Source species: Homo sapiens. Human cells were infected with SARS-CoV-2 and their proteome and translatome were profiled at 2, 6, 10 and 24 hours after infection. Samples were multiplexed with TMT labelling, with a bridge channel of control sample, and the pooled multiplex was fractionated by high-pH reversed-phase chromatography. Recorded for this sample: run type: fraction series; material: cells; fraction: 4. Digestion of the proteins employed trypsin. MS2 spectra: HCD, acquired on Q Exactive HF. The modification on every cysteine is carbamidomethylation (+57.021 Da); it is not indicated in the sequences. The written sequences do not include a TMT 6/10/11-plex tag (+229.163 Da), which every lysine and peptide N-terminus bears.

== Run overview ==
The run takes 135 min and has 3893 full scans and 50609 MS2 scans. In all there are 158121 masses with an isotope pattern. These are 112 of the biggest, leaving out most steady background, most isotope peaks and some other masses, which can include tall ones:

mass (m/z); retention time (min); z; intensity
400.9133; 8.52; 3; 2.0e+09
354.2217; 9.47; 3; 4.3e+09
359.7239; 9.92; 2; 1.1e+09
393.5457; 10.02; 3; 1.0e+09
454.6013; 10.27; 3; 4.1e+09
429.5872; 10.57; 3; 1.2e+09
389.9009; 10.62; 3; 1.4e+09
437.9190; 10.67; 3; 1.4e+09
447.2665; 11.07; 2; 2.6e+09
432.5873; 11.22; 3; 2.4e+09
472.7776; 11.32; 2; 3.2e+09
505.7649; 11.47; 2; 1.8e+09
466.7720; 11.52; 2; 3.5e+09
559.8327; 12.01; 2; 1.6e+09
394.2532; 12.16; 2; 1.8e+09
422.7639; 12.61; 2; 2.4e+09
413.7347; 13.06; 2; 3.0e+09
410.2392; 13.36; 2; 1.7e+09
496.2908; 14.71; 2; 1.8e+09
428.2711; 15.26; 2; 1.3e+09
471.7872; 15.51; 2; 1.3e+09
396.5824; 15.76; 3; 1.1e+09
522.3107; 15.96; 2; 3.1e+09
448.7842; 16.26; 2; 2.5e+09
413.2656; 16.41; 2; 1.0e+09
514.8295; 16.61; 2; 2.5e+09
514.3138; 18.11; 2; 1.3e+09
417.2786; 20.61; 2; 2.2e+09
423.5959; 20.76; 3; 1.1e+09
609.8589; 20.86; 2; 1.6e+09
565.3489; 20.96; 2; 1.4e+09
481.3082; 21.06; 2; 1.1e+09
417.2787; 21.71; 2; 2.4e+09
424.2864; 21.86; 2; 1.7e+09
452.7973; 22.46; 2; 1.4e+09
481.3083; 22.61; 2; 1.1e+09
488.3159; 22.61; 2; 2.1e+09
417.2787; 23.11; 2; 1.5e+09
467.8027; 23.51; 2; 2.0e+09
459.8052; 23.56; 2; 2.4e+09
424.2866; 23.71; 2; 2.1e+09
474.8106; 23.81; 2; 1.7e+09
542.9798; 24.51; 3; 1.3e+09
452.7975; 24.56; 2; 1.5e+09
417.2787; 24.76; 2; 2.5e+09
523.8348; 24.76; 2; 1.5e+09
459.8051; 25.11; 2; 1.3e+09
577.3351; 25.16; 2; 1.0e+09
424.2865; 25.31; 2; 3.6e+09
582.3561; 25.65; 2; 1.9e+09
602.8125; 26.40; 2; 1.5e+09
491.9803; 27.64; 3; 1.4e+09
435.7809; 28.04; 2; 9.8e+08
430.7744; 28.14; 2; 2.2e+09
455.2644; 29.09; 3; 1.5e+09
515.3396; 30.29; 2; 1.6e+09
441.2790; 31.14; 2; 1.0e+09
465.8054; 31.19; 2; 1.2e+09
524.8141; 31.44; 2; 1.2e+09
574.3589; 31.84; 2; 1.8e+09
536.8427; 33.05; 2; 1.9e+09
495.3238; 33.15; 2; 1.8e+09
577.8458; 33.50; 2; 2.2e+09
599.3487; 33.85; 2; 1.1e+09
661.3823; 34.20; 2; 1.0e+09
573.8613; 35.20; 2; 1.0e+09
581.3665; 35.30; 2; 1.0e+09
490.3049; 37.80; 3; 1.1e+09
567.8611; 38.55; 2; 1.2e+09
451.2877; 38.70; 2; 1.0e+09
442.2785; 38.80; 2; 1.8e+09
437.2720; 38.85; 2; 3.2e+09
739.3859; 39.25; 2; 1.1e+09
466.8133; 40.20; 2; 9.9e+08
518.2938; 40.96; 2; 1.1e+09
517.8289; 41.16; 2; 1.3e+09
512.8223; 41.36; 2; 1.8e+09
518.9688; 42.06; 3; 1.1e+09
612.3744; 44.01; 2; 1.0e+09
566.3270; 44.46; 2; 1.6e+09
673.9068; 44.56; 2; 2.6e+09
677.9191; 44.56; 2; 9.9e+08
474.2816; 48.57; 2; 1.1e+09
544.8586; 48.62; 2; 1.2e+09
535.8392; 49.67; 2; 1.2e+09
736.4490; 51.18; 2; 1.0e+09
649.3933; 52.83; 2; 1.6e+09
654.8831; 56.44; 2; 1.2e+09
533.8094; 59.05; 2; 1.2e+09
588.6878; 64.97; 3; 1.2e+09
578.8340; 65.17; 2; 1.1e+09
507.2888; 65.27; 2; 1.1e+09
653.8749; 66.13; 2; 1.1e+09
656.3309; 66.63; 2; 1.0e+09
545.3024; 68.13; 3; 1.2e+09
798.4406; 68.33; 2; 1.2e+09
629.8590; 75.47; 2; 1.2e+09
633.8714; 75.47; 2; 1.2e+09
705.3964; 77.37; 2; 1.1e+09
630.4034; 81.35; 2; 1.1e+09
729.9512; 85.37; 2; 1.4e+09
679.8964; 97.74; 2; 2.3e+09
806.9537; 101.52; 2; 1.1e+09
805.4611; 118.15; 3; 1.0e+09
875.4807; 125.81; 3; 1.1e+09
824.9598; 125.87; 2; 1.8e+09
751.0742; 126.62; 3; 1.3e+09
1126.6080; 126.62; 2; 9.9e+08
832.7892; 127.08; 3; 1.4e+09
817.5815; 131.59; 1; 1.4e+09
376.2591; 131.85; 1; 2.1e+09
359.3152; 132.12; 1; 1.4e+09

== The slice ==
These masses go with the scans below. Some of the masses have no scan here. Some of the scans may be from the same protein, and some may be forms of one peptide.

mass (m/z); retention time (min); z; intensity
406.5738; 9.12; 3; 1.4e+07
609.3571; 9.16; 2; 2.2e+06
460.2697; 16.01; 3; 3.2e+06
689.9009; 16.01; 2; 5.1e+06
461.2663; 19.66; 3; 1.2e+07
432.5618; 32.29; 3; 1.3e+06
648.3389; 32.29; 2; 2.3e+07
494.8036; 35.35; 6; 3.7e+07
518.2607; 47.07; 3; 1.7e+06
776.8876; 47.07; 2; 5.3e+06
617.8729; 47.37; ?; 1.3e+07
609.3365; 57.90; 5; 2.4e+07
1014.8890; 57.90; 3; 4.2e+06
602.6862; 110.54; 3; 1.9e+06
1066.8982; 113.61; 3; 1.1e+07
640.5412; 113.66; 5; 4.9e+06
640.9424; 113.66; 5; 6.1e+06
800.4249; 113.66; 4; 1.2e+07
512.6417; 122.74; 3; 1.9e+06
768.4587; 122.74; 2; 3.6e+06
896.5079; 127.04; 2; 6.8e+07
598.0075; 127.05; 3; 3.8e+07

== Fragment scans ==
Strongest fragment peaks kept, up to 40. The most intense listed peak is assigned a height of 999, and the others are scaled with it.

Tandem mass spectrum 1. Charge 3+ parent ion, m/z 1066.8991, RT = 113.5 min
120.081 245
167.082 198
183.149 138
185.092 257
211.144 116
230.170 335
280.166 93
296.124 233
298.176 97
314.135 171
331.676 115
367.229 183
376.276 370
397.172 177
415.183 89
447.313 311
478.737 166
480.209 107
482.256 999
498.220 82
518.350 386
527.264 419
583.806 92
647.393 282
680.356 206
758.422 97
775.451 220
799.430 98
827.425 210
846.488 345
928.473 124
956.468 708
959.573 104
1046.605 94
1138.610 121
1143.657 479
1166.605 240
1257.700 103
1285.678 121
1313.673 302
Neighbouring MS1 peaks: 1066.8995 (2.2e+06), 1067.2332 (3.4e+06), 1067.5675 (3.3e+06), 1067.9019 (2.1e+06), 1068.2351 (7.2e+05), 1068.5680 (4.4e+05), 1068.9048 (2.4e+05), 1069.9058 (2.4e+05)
Ion assignments: 376.276 (y1), 447.313 (y2), 518.350 (y3), 647.393 (y4), 775.451 (y5), 846.488 (y6), 959.573 (y7), 1046.605 (y8), 1143.657 (y9), 1257.700 (y10), 367.229 (b1), 482.256 (b2), 680.356 (b4), 827.425 (b5), 956.468 (b6), 478.737 (b6^2+), 527.264 (b7^2+), 1166.605 (b8), 583.806 (b8^2+), 1313.673 (b9), 758.422 (y5-NH3), 331.676 (b4-H2O^2+), 799.430 (a5), 928.473 (a6), 1138.610 (a8), 1285.678 (a9), 167.082 (int(PS-H2O)), 183.149 (int(PL-CO)), 185.092 (int(PS)), 211.144 (int(PL)), 280.166 (int(PSL-H2O)), 296.124 (int(DPT-H2O)), 298.176 (int(PSL)), 314.135 (int(DPT)), 415.183 (int(PSET)), 120.081 (F immonium), 230.170 (cleaved tag)
Matches:
  HDPTFEPLFPSETTLNPSLAQEAAK: 99%
Protein: Sushi domain-containing protein 2 (SUSD2, Q9UGT4)

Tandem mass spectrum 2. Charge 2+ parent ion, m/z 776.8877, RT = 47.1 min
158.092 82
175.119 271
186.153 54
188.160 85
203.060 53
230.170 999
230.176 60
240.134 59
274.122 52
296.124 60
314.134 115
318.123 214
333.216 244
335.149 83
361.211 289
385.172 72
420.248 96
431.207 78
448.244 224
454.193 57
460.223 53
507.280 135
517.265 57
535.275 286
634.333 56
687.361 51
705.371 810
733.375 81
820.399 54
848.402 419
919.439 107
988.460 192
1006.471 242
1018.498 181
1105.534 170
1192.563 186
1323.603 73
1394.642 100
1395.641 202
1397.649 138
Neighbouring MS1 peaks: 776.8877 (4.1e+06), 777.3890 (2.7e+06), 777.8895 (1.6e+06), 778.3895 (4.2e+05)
Ion assignments: 175.119 (y1), 335.149 (y2), 634.333 (y5), 705.371 (y6), 820.399 (y7), 1018.498 (y9), 1192.563 (y11), 361.211 (b1), 448.244 (b2), 535.275 (b3), 733.375 (b5), 848.402 (b6), 919.439 (b7), 1006.471 (b8), 1105.534 (b9), 158.092 (y1-NH3), 318.123 (y2-NH3), 431.207 (y3-NH3), 687.361 (y6-H2O), 517.265 (b3-H2O), 988.460 (b8-H2O), 333.216 (a1), 420.248 (a2), 507.280 (a3), 274.122 (int(IC)), 296.124 (int(PTD-H2O)), 314.134 (int(PTD)), 385.172 (int(PTDA)), 460.223 (int(SVIC)), 230.170 (cleaved tag)
Matches:
  MSSPTDASVICR: 99%
Protein: Sushi domain-containing protein 2 (SUSD2, Q9UGT4)

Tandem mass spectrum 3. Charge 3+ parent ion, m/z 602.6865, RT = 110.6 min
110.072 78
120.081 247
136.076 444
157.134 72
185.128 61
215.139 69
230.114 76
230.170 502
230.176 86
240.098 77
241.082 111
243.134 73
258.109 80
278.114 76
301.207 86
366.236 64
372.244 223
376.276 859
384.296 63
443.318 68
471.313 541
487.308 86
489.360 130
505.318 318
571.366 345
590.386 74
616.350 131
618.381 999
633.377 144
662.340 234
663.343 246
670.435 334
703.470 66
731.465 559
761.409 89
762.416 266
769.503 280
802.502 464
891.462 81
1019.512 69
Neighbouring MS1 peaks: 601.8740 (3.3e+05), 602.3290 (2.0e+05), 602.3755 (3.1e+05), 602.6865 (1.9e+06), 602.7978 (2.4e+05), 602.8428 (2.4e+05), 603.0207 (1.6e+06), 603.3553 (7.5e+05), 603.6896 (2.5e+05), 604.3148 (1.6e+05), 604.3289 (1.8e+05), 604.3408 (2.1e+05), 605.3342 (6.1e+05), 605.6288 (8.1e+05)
Ion assignments: 376.276 (y1), 505.318 (y2), 633.377 (y3), 762.416 (y4), 891.462 (y5), 301.207 (b1), 372.244 (b2), 471.313 (b3), 618.381 (b4), 731.465 (b5), 802.502 (b6), 487.308 (y2-H2O), 616.350 (y3-NH3), 443.318 (a3), 590.386 (a4), 703.470 (a5), 157.134 (int(LA-CO)), 185.128 (int(LA)), 215.139 (int(LE-CO)), 230.114 (int(EQ-CO)), 240.098 (int(EQ-H2O)), 243.134 (int(LE)), 258.109 (int(EQ)), 120.081 (F immonium), 230.170 (cleaved tag)
Matches:
  AAVFLALEEQEK: 99%
Protein: Centrosomal protein 43 (CEP43, O95684)

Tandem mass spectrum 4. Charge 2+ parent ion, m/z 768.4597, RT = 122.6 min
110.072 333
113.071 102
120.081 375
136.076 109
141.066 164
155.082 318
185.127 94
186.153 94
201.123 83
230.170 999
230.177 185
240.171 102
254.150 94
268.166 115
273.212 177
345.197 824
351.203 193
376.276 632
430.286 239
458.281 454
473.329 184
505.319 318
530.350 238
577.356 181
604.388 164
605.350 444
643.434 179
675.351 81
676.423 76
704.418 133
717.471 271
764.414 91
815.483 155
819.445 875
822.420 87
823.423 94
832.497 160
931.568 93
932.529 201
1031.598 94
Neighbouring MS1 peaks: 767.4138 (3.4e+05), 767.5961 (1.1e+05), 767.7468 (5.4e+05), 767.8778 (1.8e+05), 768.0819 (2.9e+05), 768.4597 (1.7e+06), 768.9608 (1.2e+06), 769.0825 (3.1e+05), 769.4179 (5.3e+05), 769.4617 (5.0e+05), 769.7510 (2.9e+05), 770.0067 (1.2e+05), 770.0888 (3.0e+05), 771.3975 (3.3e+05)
Ion assignments: 376.276 (y1), 505.319 (y2), 604.388 (y3), 717.471 (y4), 832.497 (y5), 931.568 (y6), 345.197 (b1), 458.281 (b2), 605.350 (b3), 704.418 (b4), 819.445 (b5), 932.529 (b6), 1031.598 (b7), 430.286 (a2), 577.356 (a3), 676.423 (a4), 120.081 (F immonium), 230.170 (cleaved tag)
Matches:
  DLFVDLVEK: 99%
Protein: Acidic fibroblast growth factor intracellular-binding protein (FIBP, O43427)

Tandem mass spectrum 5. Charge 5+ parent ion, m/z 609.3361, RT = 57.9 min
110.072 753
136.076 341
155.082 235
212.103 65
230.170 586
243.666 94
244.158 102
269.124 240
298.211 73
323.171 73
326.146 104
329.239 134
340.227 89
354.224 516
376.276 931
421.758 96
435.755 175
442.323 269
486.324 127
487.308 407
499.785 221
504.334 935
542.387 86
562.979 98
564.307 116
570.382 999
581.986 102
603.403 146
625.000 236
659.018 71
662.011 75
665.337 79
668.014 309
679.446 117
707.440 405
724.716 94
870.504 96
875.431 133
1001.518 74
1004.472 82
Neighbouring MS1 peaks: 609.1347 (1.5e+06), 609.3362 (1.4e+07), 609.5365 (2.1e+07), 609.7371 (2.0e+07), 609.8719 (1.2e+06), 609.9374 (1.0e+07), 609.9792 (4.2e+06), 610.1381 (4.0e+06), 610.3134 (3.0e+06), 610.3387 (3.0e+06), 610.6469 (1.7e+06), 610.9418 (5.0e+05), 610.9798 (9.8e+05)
Ion assignments: 376.276 (y1), 504.334 (y2), 603.403 (y3), 329.239 (b1), 442.323 (b2), 570.382 (b3), 707.440 (b4), 354.224 (b4^2+), 870.504 (b5), 435.755 (b5^2+), 499.785 (b6^2+), 564.307 (b7^2+), 665.337 (b9^2+), 562.979 (b10^3+), 581.986 (b11^3+), 625.000 (b12^3+), 1001.518 (b13^2+), 668.014 (b13^3+), 724.716 (b15^3+), 486.324 (y2-H2O), 487.308 (y2-NH3), 244.158 (y2-NH3^2+), 542.387 (a3), 679.446 (a4), 155.082 (int(GP)), 212.103 (int(GPG)), 269.124 (int(PGN)), 326.146 (int(GPGN)), 110.072 (H immonium), 136.076 (Y immonium), 230.170 (cleaved tag)
Matches:
  VLQHYQESDKGEELGPGNVQK: 99%
Protein: Mitochondrial carrier homolog 2 (MTCH2, Q9Y6C9)

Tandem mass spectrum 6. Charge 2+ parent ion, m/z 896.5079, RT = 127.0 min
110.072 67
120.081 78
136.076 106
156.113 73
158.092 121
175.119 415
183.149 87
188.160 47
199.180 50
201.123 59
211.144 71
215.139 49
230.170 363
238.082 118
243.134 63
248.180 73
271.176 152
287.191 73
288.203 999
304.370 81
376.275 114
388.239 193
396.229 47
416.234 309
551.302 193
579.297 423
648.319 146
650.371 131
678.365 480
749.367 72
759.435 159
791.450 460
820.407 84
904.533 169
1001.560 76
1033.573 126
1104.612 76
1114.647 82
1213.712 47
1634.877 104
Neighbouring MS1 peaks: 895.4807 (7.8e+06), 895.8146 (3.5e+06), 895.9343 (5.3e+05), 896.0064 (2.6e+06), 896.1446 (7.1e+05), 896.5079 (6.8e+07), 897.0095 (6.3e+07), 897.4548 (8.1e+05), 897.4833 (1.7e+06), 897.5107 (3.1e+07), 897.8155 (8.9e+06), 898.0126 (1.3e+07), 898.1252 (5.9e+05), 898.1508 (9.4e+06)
Ion assignments: 175.119 (y1), 288.203 (y2), 759.435 (y7), 1001.560 (y9), 1114.647 (y10), 1213.712 (y11), 287.191 (b1), 416.234 (b2), 579.297 (b3), 678.365 (b4), 791.450 (b5), 904.533 (b6), 1033.573 (b7), 1104.612 (b8), 158.092 (y1-NH3), 271.176 (y2-NH3), 388.239 (a2), 551.302 (a3), 650.371 (a4), 215.139 (int(LT)), 243.134 (int(LE)), 136.076 (Y immonium), 230.170 (cleaved tag)
Matches:
  GEYVLLEAALTDLR: 99%
Protein: Sushi domain-containing protein 2 (SUSD2, Q9UGT4)

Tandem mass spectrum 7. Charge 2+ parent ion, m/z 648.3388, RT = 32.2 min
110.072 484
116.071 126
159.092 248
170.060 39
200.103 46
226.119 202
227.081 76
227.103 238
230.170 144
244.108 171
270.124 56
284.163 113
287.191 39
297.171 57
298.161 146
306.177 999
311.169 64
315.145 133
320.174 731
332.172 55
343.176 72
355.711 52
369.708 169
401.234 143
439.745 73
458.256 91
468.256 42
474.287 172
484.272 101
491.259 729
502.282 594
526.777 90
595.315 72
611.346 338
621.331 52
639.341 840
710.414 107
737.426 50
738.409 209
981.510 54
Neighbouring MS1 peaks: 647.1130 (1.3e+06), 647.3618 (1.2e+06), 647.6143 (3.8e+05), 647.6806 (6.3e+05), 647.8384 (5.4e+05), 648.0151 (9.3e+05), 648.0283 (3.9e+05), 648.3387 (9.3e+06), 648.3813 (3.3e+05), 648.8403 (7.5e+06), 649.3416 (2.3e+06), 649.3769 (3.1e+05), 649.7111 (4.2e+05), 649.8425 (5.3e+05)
Ion assignments: 116.071 (y1), 287.191 (b1), 401.234 (b2), 502.282 (b3), 639.341 (b4), 738.409 (b5), 369.708 (b5^2+), 981.510 (b7), 491.259 (b7^2+), 526.777 (b8^2+), 226.119 (y2-H2O), 227.103 (y2-NH3), 484.272 (b3-H2O), 621.331 (b4-H2O), 474.287 (a3), 611.346 (a4), 710.414 (a5), 200.103 (int(AQ)), 244.108 (int(WG)), 315.145 (int(WGA)), 343.176 (int(VWG)), 110.072 (H immonium), 159.092 (W immonium), 230.170 (cleaved tag)
Matches:
  GNTHVWGAQP: 99%
Protein: Sushi domain-containing protein 2 (SUSD2, Q9UGT4)

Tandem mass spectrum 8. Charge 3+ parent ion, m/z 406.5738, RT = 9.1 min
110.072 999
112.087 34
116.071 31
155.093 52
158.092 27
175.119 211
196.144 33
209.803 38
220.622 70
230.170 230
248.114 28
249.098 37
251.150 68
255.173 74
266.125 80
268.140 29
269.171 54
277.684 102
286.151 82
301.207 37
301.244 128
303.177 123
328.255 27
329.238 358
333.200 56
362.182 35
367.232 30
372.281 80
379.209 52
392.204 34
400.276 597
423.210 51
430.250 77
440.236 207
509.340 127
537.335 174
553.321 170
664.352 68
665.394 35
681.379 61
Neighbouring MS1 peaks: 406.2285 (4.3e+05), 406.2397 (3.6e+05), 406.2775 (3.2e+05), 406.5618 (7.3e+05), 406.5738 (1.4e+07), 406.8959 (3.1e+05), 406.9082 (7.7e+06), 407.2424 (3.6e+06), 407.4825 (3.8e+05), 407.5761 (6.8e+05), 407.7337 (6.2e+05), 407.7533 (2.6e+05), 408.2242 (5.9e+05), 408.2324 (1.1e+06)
Ion assignments: 175.119 (y1), 303.177 (y2), 440.236 (y3), 220.622 (y3^2+), 553.321 (y4), 681.379 (y5), 329.238 (b1), 400.276 (b2), 537.335 (b3), 269.171 (b3^2+), 665.394 (b4), 333.200 (b4^2+), 158.092 (y1-NH3), 286.151 (y2-NH3), 423.210 (y3-NH3), 664.352 (y5-NH3), 301.244 (a1), 372.281 (a2), 509.340 (a3), 251.150 (int(LH)), 266.125 (int(HQ)), 379.209 (int(HQL)), 110.072 (H immonium), 112.087 (R-NH3 immonium), 230.170 (cleaved tag)
Matches:
  VAHQLHQR: 99%
Protein: Sushi domain-containing protein 2 (SUSD2, Q9UGT4)

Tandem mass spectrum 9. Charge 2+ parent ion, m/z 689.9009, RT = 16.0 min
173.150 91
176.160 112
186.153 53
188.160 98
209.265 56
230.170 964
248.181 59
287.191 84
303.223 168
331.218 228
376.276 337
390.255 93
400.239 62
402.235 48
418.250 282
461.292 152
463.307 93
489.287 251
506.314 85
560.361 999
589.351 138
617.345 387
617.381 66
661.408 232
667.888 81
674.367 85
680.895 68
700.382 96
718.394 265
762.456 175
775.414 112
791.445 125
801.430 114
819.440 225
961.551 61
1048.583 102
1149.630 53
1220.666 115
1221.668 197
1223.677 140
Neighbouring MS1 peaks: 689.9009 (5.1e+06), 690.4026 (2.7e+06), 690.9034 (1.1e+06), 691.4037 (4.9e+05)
Ion assignments: 376.276 (y1), 463.307 (y2), 560.361 (y3), 661.408 (y4), 762.456 (y5), 961.551 (y7), 1048.583 (y8), 331.218 (b1), 418.250 (b2), 489.287 (b3), 617.345 (b4), 718.394 (b5), 819.440 (b6), 400.239 (b2-H2O), 700.382 (b5-H2O), 801.430 (b6-H2O), 303.223 (a1), 390.255 (a2), 461.292 (a3), 589.351 (a4), 791.445 (a6), 680.895 (precursor-H2O^2+), 230.170 (cleaved tag)
Matches:
  TSAQTTPSK: 99%
Protein: Centrosomal protein 43 (CEP43, O95684)

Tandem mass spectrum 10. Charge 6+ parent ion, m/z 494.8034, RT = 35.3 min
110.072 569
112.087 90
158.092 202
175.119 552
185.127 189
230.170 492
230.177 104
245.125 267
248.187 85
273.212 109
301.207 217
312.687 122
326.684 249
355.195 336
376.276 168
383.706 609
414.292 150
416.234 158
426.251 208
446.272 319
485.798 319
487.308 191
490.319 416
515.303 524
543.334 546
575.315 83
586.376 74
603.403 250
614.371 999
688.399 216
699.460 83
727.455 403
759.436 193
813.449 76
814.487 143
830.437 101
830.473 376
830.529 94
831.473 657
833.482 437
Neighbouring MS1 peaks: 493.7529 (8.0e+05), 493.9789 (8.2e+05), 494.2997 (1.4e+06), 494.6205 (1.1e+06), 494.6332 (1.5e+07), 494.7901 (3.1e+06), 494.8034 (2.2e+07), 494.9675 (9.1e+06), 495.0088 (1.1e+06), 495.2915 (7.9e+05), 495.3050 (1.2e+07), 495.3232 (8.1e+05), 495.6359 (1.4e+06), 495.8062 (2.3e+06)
Ion assignments: 175.119 (y1), 301.207 (b1), 416.234 (b2), 515.303 (b3), 614.371 (b4), 727.455 (b5), 158.092 (y1-NH3), 273.212 (a1), 487.308 (a3), 586.376 (a4), 699.460 (a5), 112.087 (R-NH3 immonium), 230.170 (cleaved tag)
Matches:
  ADVVLLTASGPAVKRITFSPPLPR: 90%
Protein: L-amino-acid oxidase (IL4I1, Q96RQ9)

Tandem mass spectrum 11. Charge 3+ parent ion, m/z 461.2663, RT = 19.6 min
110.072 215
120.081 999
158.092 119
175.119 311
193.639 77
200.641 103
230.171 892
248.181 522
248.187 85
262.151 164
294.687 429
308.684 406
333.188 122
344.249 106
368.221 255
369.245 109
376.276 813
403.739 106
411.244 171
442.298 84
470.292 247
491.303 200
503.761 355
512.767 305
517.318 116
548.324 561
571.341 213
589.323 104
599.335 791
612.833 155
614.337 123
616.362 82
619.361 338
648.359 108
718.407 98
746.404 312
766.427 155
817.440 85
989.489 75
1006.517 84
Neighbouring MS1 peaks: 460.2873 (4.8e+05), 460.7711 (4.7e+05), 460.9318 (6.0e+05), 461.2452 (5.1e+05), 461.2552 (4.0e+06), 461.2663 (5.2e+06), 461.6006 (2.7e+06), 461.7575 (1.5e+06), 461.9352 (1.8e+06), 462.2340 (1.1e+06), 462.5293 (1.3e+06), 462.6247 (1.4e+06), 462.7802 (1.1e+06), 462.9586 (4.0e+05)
Ion assignments: 376.276 (y1), 491.303 (y2), 548.324 (y3), 619.361 (y4), 766.427 (y5), 193.639 (b1^2+), 616.362 (b3), 308.684 (b3^2+), 1006.517 (b7), 503.761 (b7^2+), 470.292 (b2-NH3), 599.335 (b3-NH3), 746.404 (b4-NH3), 817.440 (b5-NH3), 989.489 (b7-NH3), 120.081 (F immonium), 230.171 (cleaved tag)
Matches:
  RTEFAGDK: 99%
Protein: Mitochondrial import inner membrane translocase subunit TIM44 (TIMM44, O43615)

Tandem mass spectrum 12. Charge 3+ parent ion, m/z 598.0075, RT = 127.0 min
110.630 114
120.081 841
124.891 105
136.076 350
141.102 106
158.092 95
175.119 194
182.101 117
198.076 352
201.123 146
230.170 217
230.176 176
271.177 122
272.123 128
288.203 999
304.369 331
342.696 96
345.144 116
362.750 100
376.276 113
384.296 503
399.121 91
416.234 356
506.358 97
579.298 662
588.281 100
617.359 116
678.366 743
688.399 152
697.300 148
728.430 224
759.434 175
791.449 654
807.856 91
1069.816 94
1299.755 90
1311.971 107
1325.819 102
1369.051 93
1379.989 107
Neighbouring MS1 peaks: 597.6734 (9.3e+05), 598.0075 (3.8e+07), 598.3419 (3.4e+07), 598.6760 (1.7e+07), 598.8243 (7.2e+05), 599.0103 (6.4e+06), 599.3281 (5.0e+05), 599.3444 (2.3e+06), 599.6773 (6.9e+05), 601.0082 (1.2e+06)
Same neutral mass as scan 6, at another charge and at about the same time. Recurring here: scan 6's b2, b3, b4, b5, y1, y2 and y7.
Ion assignments: 175.119 (y1), 288.203 (y2), 617.359 (y5), 688.399 (y6), 759.434 (y7), 416.234 (b2), 579.298 (b3), 678.366 (b4), 791.449 (b5), 158.092 (y1-NH3), 271.177 (y2-NH3), 272.123 (int(EAA)), 136.076 (Y immonium), 230.170 (cleaved tag)
Matches:
  GEYVLLEAALTDLR: 99%
Protein: Sushi domain-containing protein 2 (SUSD2, Q9UGT4)

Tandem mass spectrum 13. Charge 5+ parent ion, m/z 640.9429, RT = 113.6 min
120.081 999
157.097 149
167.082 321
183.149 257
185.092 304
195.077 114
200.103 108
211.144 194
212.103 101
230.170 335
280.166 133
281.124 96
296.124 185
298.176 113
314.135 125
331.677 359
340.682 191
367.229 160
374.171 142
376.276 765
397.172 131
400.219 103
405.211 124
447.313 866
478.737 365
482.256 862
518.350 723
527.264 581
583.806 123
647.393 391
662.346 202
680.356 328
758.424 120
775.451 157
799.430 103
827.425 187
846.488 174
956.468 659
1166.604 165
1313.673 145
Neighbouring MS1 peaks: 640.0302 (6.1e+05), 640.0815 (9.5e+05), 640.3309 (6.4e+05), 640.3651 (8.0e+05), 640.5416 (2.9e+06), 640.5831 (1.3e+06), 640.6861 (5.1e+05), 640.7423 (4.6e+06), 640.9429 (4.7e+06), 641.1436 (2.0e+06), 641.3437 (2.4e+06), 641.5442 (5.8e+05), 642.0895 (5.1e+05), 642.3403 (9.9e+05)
Ion assignments: 376.276 (y1), 447.313 (y2), 518.350 (y3), 647.393 (y4), 775.451 (y5), 846.488 (y6), 367.229 (b1), 482.256 (b2), 680.356 (b4), 340.682 (b4^2+), 827.425 (b5), 956.468 (b6), 478.737 (b6^2+), 527.264 (b7^2+), 1166.604 (b8), 583.806 (b8^2+), 1313.673 (b9), 758.424 (y5-NH3), 662.346 (b4-H2O), 331.677 (b4-H2O^2+), 405.211 (b5-H2O^2+), 799.430 (a5), 157.097 (int(PS-CO)), 167.082 (int(PS-H2O)), 183.149 (int(PL-CO)), 185.092 (int(PS)), 200.103 (int(AQ)), 211.144 (int(PL)), 212.103 (int(NP)), 280.166 (int(PSL-H2O)), 296.124 (int(DPT-H2O)), 298.176 (int(PSL)), 314.135 (int(DPT)), 374.171 (int(FEP)), 400.219 (int(SLAQ)), 120.081 (F immonium), 230.170 (cleaved tag)
Matches:
  HDPTFEPLFPSETTLNPSLAQEAAK isolated at M+2: 99%
Protein: Sushi domain-containing protein 2 (SUSD2, Q9UGT4)

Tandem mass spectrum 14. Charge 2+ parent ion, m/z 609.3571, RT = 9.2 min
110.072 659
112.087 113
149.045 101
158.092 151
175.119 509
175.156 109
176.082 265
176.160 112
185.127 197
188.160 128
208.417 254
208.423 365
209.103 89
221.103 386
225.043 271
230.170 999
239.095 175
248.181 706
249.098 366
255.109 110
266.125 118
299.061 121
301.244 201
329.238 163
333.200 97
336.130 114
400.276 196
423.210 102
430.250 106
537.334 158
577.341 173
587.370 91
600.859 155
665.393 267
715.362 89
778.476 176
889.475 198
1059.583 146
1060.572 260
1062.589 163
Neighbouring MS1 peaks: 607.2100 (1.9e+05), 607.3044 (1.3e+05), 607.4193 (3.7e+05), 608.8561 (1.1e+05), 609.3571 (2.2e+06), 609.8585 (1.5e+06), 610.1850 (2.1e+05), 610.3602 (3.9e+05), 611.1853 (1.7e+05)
Same neutral mass as scan 8, in a different charge state and at about the same time. The peaks in common include that scan's b1, b2, b3, b4, b4^2+ and y1.
Ion assignments: 175.119 (y1), 889.475 (y7), 329.238 (b1), 400.276 (b2), 537.334 (b3), 665.393 (b4), 333.200 (b4^2+), 778.476 (b5), 158.092 (y1-NH3), 423.210 (y3-NH3), 301.244 (a1), 110.072 (H immonium), 112.087 (R-NH3 immonium), 230.170 (cleaved tag)
Matches:
  VAHQLHQR: 99%
Protein: Sushi domain-containing protein 2 (SUSD2, Q9UGT4)

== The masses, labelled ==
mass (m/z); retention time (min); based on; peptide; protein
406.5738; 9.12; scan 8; VAHQLHQR; SUSD2
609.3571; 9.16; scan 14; VAHQLHQR; SUSD2
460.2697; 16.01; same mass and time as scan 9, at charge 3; TSAQTTPSK; CEP43
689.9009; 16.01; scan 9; TSAQTTPSK; CEP43
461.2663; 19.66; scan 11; RTEFAGDK; TIMM44
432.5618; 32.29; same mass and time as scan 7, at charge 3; GNTHVWGAQP; SUSD2
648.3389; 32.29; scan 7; GNTHVWGAQP; SUSD2
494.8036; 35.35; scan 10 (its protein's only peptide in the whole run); ADVVLLTASGPAVKRITFSPPLPR; IL4I1 (rests on one peptide)
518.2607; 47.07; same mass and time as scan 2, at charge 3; MSSPTDASVICR; SUSD2
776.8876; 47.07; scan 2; MSSPTDASVICR; SUSD2
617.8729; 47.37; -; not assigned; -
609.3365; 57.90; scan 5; VLQHYQESDKGEELGPGNVQK; MTCH2
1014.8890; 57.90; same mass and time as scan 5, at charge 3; VLQHYQESDKGEELGPGNVQK; MTCH2
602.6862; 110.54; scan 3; AAVFLALEEQEK; CEP43
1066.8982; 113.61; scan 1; HDPTFEPLFPSETTLNPSLAQEAAK; SUSD2
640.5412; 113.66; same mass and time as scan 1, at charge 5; HDPTFEPLFPSETTLNPSLAQEAAK; SUSD2
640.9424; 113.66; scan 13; HDPTFEPLFPSETTLNPSLAQEAAK isolated at M+2; SUSD2
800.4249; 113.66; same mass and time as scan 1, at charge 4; HDPTFEPLFPSETTLNPSLAQEAAK; SUSD2
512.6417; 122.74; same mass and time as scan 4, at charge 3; DLFVDLVEK; FIBP
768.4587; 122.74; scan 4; DLFVDLVEK; FIBP
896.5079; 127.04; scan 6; GEYVLLEAALTDLR; SUSD2
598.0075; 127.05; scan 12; GEYVLLEAALTDLR; SUSD2

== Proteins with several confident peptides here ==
- Scans 1, 2, 6, 7, 8, 12, 13 and 14: 5 peptides of Sushi domain-containing protein 2 (SUSD2, Q9UGT4). These scans cover residues 85-96, 469-482, 657-681, 707-714 and 813-822 of its 822 residues.
- Scans 3 and 9: 2 peptides of Centrosomal protein 43 (CEP43, O95684). These scans cover residues 39-50 and 165-173 of its 399 residues.